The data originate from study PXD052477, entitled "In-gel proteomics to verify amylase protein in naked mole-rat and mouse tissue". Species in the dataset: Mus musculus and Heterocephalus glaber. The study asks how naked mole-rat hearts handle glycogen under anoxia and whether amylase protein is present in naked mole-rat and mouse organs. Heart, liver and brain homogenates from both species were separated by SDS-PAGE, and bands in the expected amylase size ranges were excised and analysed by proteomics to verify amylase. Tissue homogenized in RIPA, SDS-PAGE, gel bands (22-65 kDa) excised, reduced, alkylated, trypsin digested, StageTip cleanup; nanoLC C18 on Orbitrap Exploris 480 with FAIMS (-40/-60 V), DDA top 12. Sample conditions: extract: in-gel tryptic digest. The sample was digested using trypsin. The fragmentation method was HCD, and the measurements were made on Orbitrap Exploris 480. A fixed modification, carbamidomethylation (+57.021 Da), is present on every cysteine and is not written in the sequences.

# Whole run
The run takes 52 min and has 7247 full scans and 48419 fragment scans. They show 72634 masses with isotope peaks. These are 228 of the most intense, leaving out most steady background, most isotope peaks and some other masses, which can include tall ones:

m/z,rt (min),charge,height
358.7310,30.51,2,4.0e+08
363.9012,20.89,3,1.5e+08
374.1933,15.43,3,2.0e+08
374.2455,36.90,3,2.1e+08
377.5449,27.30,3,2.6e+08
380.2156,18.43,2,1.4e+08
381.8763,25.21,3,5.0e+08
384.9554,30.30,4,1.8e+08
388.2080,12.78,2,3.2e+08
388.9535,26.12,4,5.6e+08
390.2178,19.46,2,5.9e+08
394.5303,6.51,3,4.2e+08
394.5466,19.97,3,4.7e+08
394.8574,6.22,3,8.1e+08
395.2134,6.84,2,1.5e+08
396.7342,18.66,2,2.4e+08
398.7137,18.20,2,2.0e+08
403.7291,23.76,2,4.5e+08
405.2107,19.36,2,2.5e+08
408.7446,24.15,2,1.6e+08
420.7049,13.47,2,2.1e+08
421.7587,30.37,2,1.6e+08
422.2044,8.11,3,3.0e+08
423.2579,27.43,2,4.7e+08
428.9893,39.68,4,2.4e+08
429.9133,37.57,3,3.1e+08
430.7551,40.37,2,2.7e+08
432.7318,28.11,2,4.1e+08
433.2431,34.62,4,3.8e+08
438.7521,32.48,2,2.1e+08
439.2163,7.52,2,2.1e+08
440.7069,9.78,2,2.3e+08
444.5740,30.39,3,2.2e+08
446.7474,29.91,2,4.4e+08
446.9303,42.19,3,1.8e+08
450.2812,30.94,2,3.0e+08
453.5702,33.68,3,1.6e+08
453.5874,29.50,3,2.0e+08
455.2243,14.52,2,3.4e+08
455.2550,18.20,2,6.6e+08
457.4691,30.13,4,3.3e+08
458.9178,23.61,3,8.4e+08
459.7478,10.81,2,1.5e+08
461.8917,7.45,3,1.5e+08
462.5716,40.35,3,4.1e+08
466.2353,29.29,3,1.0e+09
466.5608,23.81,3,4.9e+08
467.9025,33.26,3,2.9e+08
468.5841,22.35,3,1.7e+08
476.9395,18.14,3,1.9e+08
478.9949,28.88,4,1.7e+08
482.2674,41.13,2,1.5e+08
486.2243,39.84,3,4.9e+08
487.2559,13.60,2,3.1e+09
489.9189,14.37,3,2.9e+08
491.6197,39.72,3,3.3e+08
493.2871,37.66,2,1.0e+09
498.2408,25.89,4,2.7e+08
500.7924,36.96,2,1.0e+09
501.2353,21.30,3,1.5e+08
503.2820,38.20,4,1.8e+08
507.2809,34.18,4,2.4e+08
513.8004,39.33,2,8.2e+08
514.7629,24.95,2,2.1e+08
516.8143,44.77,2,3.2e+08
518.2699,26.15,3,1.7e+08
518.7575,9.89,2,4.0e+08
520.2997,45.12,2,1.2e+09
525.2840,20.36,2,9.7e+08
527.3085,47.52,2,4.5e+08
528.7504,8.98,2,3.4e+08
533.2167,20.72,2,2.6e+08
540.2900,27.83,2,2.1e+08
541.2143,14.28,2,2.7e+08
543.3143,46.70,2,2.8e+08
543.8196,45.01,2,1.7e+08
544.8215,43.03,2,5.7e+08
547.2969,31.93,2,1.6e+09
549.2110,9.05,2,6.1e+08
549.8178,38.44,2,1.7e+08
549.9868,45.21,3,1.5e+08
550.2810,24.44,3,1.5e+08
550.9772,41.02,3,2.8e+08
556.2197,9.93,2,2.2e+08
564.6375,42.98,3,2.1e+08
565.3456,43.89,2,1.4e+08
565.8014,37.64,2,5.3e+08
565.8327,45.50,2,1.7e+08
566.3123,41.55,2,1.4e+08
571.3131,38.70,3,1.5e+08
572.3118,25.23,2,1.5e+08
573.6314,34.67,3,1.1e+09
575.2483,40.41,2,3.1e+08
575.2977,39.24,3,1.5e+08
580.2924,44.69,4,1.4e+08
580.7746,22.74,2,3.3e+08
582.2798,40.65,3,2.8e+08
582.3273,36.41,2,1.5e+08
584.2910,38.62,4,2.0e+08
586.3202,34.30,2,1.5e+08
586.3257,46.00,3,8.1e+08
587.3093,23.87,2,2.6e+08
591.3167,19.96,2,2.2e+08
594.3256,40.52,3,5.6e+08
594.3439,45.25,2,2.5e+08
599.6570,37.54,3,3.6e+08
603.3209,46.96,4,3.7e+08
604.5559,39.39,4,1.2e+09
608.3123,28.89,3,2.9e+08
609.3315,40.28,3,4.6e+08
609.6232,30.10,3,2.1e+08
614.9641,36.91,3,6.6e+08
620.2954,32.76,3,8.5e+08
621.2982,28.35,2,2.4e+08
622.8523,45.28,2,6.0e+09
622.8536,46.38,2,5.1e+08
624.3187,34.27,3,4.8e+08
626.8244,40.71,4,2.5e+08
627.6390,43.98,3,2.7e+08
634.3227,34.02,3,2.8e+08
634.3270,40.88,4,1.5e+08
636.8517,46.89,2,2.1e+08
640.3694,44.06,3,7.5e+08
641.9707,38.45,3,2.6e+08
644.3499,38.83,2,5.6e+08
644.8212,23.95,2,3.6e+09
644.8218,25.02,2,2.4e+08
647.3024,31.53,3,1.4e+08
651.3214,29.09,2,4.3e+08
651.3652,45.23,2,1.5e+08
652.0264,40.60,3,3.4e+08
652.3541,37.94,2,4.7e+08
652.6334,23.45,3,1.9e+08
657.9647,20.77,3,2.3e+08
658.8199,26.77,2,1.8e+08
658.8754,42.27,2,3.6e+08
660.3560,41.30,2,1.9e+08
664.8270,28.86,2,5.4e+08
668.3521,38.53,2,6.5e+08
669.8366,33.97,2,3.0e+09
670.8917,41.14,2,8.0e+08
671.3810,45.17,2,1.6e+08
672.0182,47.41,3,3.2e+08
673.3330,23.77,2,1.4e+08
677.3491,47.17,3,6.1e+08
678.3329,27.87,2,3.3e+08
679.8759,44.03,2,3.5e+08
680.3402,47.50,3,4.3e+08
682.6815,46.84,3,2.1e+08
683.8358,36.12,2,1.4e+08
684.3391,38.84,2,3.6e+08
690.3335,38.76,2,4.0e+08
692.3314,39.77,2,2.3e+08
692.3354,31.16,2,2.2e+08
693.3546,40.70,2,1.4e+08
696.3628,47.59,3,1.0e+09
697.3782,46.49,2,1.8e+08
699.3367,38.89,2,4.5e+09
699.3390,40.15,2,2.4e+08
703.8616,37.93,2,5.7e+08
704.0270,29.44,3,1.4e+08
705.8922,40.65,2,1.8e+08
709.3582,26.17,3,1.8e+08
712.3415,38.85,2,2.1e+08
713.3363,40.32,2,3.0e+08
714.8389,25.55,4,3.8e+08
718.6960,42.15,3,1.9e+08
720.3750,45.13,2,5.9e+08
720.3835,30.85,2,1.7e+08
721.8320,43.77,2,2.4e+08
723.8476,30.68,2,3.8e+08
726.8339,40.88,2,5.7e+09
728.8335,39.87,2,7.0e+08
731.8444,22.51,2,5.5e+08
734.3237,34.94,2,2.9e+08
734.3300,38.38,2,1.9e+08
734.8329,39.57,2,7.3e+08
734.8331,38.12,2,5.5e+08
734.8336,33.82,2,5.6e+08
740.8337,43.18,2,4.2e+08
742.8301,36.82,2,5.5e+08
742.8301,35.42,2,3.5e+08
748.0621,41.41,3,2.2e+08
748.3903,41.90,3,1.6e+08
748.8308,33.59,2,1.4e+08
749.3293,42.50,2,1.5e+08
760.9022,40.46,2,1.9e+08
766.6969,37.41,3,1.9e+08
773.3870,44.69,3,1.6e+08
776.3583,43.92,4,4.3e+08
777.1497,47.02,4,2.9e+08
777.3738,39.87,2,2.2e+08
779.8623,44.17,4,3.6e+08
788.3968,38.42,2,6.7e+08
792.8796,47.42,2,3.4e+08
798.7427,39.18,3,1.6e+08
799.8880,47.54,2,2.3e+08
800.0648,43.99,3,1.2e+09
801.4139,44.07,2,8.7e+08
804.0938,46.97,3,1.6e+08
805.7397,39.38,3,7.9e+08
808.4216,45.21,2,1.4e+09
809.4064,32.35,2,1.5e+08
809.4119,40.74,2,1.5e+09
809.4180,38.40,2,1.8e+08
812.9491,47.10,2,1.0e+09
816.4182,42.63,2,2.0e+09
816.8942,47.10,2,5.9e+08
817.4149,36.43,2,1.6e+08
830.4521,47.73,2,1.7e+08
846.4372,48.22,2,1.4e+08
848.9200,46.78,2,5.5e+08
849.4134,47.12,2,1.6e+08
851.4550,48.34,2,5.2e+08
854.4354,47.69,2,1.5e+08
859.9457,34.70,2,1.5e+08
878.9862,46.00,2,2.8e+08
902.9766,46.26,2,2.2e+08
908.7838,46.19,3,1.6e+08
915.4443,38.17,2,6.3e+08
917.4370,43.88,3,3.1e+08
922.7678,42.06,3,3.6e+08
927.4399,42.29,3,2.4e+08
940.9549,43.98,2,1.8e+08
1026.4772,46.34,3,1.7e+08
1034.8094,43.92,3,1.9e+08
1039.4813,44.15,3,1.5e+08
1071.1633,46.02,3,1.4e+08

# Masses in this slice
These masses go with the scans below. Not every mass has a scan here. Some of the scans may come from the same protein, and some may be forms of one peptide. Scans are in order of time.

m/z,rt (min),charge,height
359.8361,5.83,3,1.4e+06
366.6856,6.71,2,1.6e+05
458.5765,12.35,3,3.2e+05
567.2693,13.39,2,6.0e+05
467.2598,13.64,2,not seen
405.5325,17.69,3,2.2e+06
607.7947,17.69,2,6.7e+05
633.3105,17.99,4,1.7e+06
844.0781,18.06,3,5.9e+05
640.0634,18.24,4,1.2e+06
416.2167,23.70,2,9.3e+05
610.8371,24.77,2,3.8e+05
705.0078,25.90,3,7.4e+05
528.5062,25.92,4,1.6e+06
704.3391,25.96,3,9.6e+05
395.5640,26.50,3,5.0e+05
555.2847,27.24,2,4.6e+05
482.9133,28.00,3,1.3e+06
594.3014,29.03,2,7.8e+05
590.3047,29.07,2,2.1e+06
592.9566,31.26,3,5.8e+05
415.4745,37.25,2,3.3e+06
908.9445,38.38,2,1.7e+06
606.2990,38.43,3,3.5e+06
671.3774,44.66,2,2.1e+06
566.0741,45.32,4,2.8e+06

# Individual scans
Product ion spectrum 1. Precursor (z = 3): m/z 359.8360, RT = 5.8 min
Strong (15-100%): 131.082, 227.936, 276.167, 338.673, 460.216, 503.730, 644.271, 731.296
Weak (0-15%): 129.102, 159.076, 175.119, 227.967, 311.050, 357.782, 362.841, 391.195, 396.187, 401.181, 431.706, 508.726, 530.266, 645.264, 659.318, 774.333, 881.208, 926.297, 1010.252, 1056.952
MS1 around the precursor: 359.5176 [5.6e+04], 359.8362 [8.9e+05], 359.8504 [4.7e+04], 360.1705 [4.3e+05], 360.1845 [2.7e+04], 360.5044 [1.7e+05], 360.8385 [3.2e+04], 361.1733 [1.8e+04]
Peak assignments: 276.167 y2; 503.730 y9^2; 338.673 y5^2; 460.216 y8^2; 131.082 a2; 401.181 DER internal; 659.318 y5-17; 159.076 b2; 431.706 y7^2; 175.119 y1; 396.187 y6^2; 530.266 y4-17; 391.195 y3; 774.333 y6-17
Assignment: ASGADERDTR (prob. 0.99)
Protein: Microtubule-associated protein 6 (Map6, Q7TSJ2, Mus musculus)

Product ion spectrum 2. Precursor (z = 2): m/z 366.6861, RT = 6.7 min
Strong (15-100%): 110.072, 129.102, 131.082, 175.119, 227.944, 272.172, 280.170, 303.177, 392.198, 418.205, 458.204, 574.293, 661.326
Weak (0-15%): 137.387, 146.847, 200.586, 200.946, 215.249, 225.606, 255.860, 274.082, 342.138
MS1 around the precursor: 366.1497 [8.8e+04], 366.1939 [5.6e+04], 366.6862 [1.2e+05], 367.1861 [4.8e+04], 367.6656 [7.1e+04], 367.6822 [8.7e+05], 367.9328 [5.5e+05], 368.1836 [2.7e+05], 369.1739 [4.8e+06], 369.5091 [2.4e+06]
Peak assignments: 574.293 y5; 303.177 y2; 175.119 y1; 661.326 y6; 418.205 y3; 131.082 a2
Assignment: ASGVDQR (prob. 0.98)
Protein: Microtubule-associated protein 6 (Map6, Q7TSJ2, Mus musculus)

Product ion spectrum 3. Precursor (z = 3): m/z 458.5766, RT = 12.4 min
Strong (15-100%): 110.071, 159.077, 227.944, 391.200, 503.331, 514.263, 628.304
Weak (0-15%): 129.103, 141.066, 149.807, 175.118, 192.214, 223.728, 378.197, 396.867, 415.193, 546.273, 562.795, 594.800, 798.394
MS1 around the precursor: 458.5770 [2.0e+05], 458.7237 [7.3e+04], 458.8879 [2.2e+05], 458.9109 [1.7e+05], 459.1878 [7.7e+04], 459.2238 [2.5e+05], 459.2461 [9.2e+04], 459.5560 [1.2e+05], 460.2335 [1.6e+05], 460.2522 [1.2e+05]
Peak assignments: 503.331 y4; 628.304 b5; 514.263 b4; 415.193 b3; 175.118 y1
Assignment: EREVNENSLKR (prob. 0.90)
Protein: T-cell activation inhibitor, mitochondrial isoform X1 (Tcaim, G5C206, Heterocephalus glaber)

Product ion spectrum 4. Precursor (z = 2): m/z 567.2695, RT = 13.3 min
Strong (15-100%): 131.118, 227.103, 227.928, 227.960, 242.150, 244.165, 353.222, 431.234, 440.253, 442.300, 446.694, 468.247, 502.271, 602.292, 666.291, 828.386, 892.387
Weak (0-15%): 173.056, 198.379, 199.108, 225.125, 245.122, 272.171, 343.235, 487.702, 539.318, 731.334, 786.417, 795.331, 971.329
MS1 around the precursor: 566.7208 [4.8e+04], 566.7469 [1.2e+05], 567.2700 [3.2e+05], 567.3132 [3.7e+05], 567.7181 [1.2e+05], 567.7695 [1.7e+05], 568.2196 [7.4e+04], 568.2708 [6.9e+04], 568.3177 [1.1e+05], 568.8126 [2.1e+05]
Peak assignments: 828.386 y8-64; 892.387 y8; 446.694 y8^2; 242.150 b2; 666.291 y6; 440.253 a4; 602.292 y6-64; 468.247 b4; 795.331 y7; 225.125 b2-17; 731.334 y7-64
Assignment: LQPEAGESM(+15.99)R (prob. 0.90)
Protein: Cyclin-dependent kinase 14 (Cdk14, O35495, Mus musculus)

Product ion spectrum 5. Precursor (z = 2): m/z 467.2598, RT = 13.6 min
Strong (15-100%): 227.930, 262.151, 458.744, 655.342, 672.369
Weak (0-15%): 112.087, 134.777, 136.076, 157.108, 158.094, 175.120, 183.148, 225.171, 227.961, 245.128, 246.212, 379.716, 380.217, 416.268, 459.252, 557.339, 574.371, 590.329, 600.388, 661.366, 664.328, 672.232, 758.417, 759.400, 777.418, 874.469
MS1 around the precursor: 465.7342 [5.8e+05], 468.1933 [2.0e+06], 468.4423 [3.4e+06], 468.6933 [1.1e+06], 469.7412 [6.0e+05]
Peak assignments: 262.151 y2; 672.369 b6; 655.342 b6-17; 458.744 p-17^2; 777.418 y7; 175.120 y1; 158.094 y1-17; 557.339 b5; 664.328 y6; 759.400 b7; 157.108 y1-18; 245.128 y2-17; 112.087 immonium R-17
Assignment: RISSLDSR (prob. 0.85)
Protein: Synaptotagmin-17 (Syt17, Q920M7, Mus musculus)

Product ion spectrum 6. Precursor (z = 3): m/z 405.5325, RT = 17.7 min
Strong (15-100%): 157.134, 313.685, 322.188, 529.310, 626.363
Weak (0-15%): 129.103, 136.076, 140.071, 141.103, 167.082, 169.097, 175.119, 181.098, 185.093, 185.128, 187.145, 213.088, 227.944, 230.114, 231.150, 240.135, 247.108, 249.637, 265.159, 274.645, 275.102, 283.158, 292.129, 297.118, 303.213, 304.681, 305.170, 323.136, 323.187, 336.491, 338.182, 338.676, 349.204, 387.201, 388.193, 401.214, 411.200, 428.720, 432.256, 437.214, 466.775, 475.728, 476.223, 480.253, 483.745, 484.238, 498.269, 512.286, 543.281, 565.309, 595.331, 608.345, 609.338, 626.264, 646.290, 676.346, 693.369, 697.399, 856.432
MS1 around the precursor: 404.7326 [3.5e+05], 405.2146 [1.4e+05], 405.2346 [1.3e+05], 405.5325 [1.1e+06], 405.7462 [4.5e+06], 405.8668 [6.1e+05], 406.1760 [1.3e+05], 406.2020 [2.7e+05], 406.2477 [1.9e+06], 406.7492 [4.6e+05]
Peak assignments: 322.188 y2; 484.238 y7-17^2; 437.214 y3; 565.309 y4; 338.676 y5-17^2; 136.076 immonium Y; 693.369 y5; 483.745 y7-18^2; 175.119 y1; 338.182 y5-18^2; 428.720 y6^2; 856.432 y6; 676.346 y5-17; 213.088 b2-18; 283.158 y4^2; 274.645 y4-17^2
Assignment: ETQYQKDFR (prob. 0.99)
Protein: Microtubule-associated protein 6 (Map6, Q7TSJ2, Mus musculus)

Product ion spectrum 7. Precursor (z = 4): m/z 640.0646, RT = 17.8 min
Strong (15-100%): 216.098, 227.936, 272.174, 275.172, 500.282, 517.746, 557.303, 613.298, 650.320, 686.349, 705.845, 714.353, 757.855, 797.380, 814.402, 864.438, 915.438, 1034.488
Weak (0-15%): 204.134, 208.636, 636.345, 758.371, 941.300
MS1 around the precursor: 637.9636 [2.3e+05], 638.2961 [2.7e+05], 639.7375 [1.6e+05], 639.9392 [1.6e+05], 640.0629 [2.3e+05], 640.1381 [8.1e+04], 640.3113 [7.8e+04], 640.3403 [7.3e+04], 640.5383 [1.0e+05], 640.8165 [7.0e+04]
Peak assignments: 557.303 y7; 686.349 y8; 650.320 b12^2; 714.353 b13^2; 1034.488 b9; 275.172 y3; 915.438 y10; 814.402 y9; 797.380 y9-17; 757.855 b14^2; 216.098 a2; 517.746 b9^2; 500.282 y6; 705.845 b13-17^2; 204.134 y2
Assignment: NEGHEEKPLPPAQSQTQEGGPAAGK (prob. 0.90)
Protein: Microtubule-associated protein 6 (Map6, Q7TSJ2, Mus musculus)

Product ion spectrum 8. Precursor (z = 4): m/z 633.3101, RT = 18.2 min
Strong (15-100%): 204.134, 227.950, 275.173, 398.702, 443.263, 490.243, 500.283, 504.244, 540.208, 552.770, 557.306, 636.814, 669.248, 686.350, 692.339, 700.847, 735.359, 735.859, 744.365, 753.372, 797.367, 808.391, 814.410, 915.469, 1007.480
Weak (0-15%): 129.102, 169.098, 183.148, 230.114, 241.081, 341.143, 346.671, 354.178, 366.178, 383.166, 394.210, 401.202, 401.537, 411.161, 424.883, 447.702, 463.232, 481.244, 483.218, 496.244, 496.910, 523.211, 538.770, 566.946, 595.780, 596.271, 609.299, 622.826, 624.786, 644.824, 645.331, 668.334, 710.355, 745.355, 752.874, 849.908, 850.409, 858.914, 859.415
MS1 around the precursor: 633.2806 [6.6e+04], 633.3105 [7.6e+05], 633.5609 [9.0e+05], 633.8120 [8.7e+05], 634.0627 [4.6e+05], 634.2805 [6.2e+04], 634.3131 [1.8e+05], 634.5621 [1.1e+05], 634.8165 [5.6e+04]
Peak assignments: 557.306 y7; 686.350 y8; 700.847 b13^2; 1007.480 b9; 636.814 b12^2; 504.244 b9^2; 552.770 b10^2; 744.365 b14^2; 275.173 y3; 204.134 y2; 500.283 y6; 443.263 y5; 735.859 b14-17^2; 753.372 y16-18^2; 669.248 b6; 398.702 y9-18^2; 814.410 y9; 540.208 b5; 808.391 b15^2; 692.339 b13-17^2; 735.359 b14-18^2; 850.409 b16-17^2; 859.415 b16^2 13C; 394.210 PPAQ internal; 609.299 PPAQSQ internal; 668.334 y8-18; 401.537 b11^3 13C; 424.883 b12^3; 401.202 b11^3; 849.908 b16-18^2; 230.114 QT internal; 169.098 PA internal; 858.914 b16^2; 447.702 b8^2; 411.161 b4; 129.102 y1-18; 481.244 PPAQS internal; 383.166 a4
Assignment: SEGHEEKPLPPAQSQTQEGGPAAGK (prob. 0.99)
Protein: Microtubule-associated protein 6 (Map6, Q7TSJ2, Mus musculus)

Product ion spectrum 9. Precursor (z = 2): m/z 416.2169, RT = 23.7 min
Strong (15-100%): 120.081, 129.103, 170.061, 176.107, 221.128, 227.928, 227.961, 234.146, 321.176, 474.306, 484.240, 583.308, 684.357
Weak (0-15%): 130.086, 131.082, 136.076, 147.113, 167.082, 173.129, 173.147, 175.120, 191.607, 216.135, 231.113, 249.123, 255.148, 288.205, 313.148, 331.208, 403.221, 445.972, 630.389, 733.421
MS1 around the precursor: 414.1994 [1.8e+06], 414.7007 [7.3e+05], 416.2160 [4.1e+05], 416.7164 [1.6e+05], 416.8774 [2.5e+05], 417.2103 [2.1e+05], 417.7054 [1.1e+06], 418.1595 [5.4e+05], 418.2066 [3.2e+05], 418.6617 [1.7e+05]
Peak assignments: 120.081 immonium F; 484.240 y4; 684.357 y6; 321.176 y3; 583.308 y5; 221.128 a2; 129.103 y1-18; 234.146 y2; 147.113 y1; 249.123 b2; 231.113 b2-18; 130.086 y1-17; 136.076 immonium Y; 216.135 y2-18
Assignment: FTVYSSK (prob. 0.99)
Protein: Cyclin-dependent kinase 14 (Cdk14, O35495, Mus musculus)

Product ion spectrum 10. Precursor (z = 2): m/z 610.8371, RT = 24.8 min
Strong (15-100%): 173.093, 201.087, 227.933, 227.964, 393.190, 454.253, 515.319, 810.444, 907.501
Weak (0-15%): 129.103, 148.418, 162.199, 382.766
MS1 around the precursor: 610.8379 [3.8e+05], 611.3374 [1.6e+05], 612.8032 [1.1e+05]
Peak assignments: 907.501 y9; 454.253 y9^2; 201.087 b2; 515.319 y5; 810.444 y8; 393.190 PGTH internal; 173.093 a2; 129.103 y1-18
Assignment: AELPGTHPLASK (prob. 0.90)
Protein: Uridine 5'-monophosphate synthase (Umps, P13439, Mus musculus)

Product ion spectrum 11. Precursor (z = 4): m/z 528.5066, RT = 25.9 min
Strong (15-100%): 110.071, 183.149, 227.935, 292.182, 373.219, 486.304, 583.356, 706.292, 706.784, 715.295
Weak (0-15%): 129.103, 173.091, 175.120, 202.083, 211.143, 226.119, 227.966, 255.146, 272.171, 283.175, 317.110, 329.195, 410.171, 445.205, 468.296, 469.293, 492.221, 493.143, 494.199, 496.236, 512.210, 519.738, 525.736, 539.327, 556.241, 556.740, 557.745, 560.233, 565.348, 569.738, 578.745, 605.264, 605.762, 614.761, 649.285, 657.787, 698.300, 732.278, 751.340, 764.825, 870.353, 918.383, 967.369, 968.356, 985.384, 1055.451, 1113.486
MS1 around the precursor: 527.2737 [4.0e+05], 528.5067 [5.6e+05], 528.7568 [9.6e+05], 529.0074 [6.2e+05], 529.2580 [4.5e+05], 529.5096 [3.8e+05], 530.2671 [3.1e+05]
Peak assignments: 583.356 y5; 715.295 b14^2; 486.304 y4; 292.182 y5^2; 373.219 y3; 706.292 b14-18^2; 183.149 PL-28 internal; 706.784 b14-17^2; 110.071 immonium H; 578.745 b11^2; 468.296 y4-18; 175.120 y1; 272.171 y2; 202.083 b2; 255.146 y2-17; 560.233 b5; 764.825 b15^2; 605.762 b12-17^2; 211.143 PL internal; 569.738 b11-18^2; 918.383 b9; 732.278 b7; 283.175 y5-18^2; 605.264 b12-18^2; 173.091 TA internal; 657.787 b13^2; 565.348 y5-18; 1055.451 b10; 317.110 b3; 445.205 b4
Assignment: SNDKDGDSVHTASDVPLTPR (prob. 0.99)
Protein: Synaptotagmin-17 (Syt17, Q920M7, Mus musculus)

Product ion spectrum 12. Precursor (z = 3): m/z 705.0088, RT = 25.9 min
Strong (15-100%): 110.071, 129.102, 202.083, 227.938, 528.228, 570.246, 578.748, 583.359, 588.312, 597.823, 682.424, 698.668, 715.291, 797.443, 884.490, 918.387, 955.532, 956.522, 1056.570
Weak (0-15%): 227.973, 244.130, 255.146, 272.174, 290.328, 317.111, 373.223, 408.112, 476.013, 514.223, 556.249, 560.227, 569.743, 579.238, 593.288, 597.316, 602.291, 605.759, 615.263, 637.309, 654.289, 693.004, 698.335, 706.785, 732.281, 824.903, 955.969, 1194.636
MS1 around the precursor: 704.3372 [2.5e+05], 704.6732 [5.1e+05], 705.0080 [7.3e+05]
Peak assignments: 583.359 y5; 110.071 immonium H; 1056.570 y10; 682.424 y6; 955.532 y9; 884.490 y8; 588.312 y11-18^2; 698.668 p-17^3; 528.228 b10^2; 715.291 b14^2; 918.387 b9; 202.083 b2; 597.823 y11^2 13C; 797.443 y7; 570.246 b11-18^2 13C; 578.748 b11^2; 824.903 y16-18^2; 597.316 y11^2; 560.227 b5; 569.743 b11-18^2; 272.174 y2; 244.130 DK internal; 698.335 p-18^3; 706.785 b14-17^2; 317.111 b3; 732.281 b7; 373.223 y3; 255.146 y2-17; 605.759 b12-17^2
Assignment: SNDKDGDSVHTASDVPLTPR selected as M+2 (prob. 0.99)
Protein: Synaptotagmin-17 (Syt17, Q920M7, Mus musculus)

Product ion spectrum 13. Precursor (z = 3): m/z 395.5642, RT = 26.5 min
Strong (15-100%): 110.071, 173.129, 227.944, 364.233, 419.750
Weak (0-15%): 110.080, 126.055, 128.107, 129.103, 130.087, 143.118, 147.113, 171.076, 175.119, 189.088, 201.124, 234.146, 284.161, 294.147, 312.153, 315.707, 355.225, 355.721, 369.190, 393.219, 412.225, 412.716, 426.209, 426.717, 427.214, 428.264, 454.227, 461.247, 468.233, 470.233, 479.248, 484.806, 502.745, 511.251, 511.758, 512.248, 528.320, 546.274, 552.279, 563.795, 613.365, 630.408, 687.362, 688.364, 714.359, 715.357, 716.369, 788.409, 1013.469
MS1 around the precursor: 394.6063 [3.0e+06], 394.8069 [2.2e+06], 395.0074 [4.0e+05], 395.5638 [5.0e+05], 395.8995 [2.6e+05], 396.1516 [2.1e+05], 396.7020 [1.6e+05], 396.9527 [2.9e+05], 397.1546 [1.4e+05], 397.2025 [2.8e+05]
Peak assignments: 364.233 y6^2; 419.750 y7-17^2; 175.119 y1; 428.264 y7^2; 484.806 y8^2; 355.721 y6-17^2; 284.161 PSV internal; 312.153 b3-18; 528.320 y9^2; 315.707 y5^2; 630.408 y5; 355.225 y6-18^2; 189.088 a2
Assignment: ESIQPSVLRR (prob. 0.99)
Protein: Synaptotagmin-17 (Syt17, Q920M7, Mus musculus)

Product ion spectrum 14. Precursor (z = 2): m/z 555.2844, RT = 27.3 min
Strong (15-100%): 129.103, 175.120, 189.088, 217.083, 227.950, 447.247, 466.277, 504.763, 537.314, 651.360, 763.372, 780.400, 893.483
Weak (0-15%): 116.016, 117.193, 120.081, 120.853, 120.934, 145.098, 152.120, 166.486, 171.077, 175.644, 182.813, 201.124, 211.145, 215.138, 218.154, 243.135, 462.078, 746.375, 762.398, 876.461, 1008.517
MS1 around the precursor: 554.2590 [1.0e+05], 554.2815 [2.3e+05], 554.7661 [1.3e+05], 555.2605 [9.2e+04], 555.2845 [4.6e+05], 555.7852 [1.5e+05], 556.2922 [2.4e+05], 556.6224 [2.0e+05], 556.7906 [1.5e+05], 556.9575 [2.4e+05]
Peak assignments: 780.400 y6; 651.360 y5; 217.083 b2; 893.483 y7; 447.247 y7^2; 537.314 y4; 466.277 y3; 175.120 y1; 504.763 y8^2; 763.372 y6-17; 189.088 a2; 1008.517 y8; 215.138 LE-28 internal; 243.135 LE internal; 876.461 y7-17; 762.398 y6-18
Assignment: TDLENAYKR (prob. 0.99)
Protein: Beta-hexosaminidase subunit beta (Hexb, P20060, Mus musculus)

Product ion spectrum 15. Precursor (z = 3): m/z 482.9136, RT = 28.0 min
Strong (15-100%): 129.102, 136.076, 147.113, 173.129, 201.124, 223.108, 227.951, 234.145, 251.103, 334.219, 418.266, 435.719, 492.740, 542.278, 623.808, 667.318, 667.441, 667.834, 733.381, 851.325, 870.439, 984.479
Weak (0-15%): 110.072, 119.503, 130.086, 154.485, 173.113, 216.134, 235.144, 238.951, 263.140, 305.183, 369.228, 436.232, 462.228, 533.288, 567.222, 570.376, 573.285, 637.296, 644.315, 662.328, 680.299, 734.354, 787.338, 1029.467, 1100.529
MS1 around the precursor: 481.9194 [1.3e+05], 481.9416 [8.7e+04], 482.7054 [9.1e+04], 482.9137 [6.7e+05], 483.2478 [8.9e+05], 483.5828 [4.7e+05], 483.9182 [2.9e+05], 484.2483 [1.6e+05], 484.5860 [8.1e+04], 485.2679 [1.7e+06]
Peak assignments: 173.129 a2; 223.108 SY-28 internal; 733.381 y7; 136.076 immonium Y; 623.808 y11^2; 129.102 y1-18; 234.145 y2; 492.740 y9^2; 667.318 y12^2; 418.266 y4; 251.103 SY internal; 870.439 y8; 147.113 y1; 435.719 y8^2; 984.479 y9; 201.124 b2; 542.278 y10^2; 305.183 y3; 235.144 YV-28 internal; 110.072 immonium H; 130.086 y1-17; 662.328 y6; 1029.467 b9; 263.140 YV internal; 216.134 y2-18; 533.288 y5
Assignment: LSYVNHAEDLASK (prob. 0.99)
Protein: Cyclin-dependent kinase 14 (Cdk14, O35495, Mus musculus)

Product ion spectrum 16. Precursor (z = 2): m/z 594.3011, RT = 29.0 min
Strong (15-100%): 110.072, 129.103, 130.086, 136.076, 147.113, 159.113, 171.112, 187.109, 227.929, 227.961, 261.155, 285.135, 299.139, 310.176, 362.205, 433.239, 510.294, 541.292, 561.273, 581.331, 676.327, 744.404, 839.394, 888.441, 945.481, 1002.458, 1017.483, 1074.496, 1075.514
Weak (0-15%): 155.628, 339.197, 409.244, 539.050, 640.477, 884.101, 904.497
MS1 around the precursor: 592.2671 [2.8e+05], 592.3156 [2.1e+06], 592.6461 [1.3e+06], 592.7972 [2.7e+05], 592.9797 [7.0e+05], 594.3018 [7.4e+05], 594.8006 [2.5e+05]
Peak assignments: 136.076 immonium Y; 1074.496 y10; 888.441 y8; 129.103 y1-18; 510.294 y4; 171.112 b2; 310.176 y2; 581.331 y5; 744.404 y6; 1017.483 y9; 147.113 y1; 130.086 y1-17; 409.244 y3
Assignment: LGEGSYATVYK (prob. 0.99)
Protein: Cyclin-dependent kinase 14 (Cdk14, O35495, Mus musculus)

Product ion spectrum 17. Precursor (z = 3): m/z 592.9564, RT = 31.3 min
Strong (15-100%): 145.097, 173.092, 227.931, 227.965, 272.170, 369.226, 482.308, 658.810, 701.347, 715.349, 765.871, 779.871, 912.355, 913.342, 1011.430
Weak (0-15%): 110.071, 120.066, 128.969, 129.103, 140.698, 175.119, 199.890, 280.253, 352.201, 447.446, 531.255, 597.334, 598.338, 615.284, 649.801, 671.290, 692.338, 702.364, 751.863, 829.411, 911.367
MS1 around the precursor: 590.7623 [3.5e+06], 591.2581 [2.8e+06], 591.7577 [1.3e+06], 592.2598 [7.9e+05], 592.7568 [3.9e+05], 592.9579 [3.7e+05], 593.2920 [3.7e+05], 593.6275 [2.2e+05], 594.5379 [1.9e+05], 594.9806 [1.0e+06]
Peak assignments: 779.871 b14^2; 658.810 b12^2; 715.349 b13^2; 649.801 b12-18^2; 120.066 y1; 829.411 b15^2; 615.284 b11^2
Assignment: SRAECDRVSPASLEVT (prob. 0.90)
Protein: Synaptotagmin-17 (Syt17, Q920M7, Mus musculus)

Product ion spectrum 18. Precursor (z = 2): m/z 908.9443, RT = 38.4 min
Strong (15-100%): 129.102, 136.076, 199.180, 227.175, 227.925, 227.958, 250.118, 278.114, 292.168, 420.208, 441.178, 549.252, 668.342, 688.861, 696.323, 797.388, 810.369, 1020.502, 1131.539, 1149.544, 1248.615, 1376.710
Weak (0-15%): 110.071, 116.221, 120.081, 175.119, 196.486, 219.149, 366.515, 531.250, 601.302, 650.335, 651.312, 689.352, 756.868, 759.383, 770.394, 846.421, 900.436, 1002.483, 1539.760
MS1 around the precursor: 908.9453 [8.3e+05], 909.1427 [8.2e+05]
Peak assignments: 1020.502 y9; 250.118 a2; 278.114 b2; 1149.544 y10; 1248.615 y11; 441.178 b3; 129.102 y1-18; 136.076 immonium Y; 292.168 YK internal; 1376.710 y12; 668.342 b5; 420.208 y4; 797.388 b6; 1131.539 y10-18; 696.323 y6; 810.369 y7; 549.252 y5; 688.861 y12^2; 650.335 b5-18; 900.436 p-17^2; 770.394 y13^2; 1539.760 y13; 1002.483 y9-18; 651.312 b5-17; 601.302 PLNFE internal; 531.250 y5-18; 120.081 immonium F
Assignment: NYYKVEPLNFEGSEK (prob. 0.99)
Protein: Beta-hexosaminidase subunit beta (Hexb, P20060, Mus musculus)

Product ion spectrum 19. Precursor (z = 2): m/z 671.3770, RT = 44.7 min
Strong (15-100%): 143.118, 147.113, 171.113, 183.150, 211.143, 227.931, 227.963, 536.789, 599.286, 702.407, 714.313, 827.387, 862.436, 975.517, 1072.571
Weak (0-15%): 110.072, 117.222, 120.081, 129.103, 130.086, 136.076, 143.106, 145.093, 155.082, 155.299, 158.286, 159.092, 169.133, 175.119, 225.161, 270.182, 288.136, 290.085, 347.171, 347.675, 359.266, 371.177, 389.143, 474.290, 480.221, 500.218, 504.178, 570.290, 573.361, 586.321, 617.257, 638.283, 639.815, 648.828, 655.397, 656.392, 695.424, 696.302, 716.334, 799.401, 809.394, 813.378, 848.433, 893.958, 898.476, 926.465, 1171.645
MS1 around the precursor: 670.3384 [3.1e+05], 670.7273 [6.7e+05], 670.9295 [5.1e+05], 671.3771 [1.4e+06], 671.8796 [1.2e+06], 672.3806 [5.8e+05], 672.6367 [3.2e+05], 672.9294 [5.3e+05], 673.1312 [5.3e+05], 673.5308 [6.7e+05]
Peak assignments: 1072.571 y9; 536.789 y9^2; 171.113 b2; 862.436 y7; 714.313 PLCEVD internal; 975.517 y8; 183.150 PL-28 internal; 143.118 a2; 211.143 PL internal; 147.113 y1; 599.286 PLCEV internal; 702.407 y6; 129.103 y1-18; 500.218 PLCE internal; 586.321 y10^2; 474.290 y4; 359.266 y3; 371.177 PLC internal; 270.182 b3; 504.178 CEVD internal; 1171.645 y10; 573.361 y5; 130.086 y1-17
Assignment: VAVPLCEVDLVK (prob. 0.99)
Protein: Synaptotagmin-17 (Syt17, Q920M7, Mus musculus)

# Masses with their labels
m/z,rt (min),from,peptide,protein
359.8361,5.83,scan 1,ASGADERDTR,Map6
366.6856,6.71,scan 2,ASGVDQR,Map6
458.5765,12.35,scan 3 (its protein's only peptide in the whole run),EREVNENSLKR,Tcaim (rests on one peptide)
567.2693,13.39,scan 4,LQPEAGESM(+15.99)R,Cdk14
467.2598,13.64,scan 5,RISSLDSR,Syt17
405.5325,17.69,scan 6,ETQYQKDFR,Map6
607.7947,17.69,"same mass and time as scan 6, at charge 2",ETQYQKDFR,Map6
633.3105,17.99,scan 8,SEGHEEKPLPPAQSQTQEGGPAAGK,Map6
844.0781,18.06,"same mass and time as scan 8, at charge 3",SEGHEEKPLPPAQSQTQEGGPAAGK,Map6
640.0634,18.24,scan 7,NEGHEEKPLPPAQSQTQEGGPAAGK,Map6
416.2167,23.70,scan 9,FTVYSSK,Cdk14
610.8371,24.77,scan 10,AELPGTHPLASK,Umps
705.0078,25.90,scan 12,SNDKDGDSVHTASDVPLTPR selected as M+2,Syt17
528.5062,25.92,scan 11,SNDKDGDSVHTASDVPLTPR,Syt17
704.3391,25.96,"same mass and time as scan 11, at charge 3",SNDKDGDSVHTASDVPLTPR,Syt17
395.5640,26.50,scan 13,ESIQPSVLRR,Syt17
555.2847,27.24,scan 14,TDLENAYKR,Hexb
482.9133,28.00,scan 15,LSYVNHAEDLASK,Cdk14
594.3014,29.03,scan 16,LGEGSYATVYK,Cdk14
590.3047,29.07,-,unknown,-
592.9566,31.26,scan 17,SRAECDRVSPASLEVT,Syt17
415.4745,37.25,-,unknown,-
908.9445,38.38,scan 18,NYYKVEPLNFEGSEK,Hexb
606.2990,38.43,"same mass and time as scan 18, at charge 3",NYYKVEPLNFEGSEK,Hexb
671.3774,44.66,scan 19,VAVPLCEVDLVK,Syt17
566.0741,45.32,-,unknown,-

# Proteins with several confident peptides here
- Scans 1, 2, 6, 7 and 8: 5 peptides of Microtubule-associated protein 6 (Map6, Q7TSJ2, Mus musculus). These scans cover residues 151-159, 227-233, 248-272, 294-318 and 365-374 of its 906 residues.
- Scans 4, 9, 15 and 16: 4 peptides of Cyclin-dependent kinase 14 (Cdk14, O35495, Mus musculus). These scans cover residues 141-151, 371-377, 386-398 and 443-452 of its 469 residues.
- Scans 5, 11, 12, 13, 17 and 19: 5 peptides of Synaptotagmin-17 (Syt17, Q920M7, Mus musculus). These scans cover residues 62-81, 104-111, 133-142, 289-300 and 455-470 of its 470 residues.
- Scans 14 and 18: 2 peptides of Beta-hexosaminidase subunit beta (Hexb, P20060, Mus musculus). These scans cover residues 441-455 and 499-507 of its 536 residues.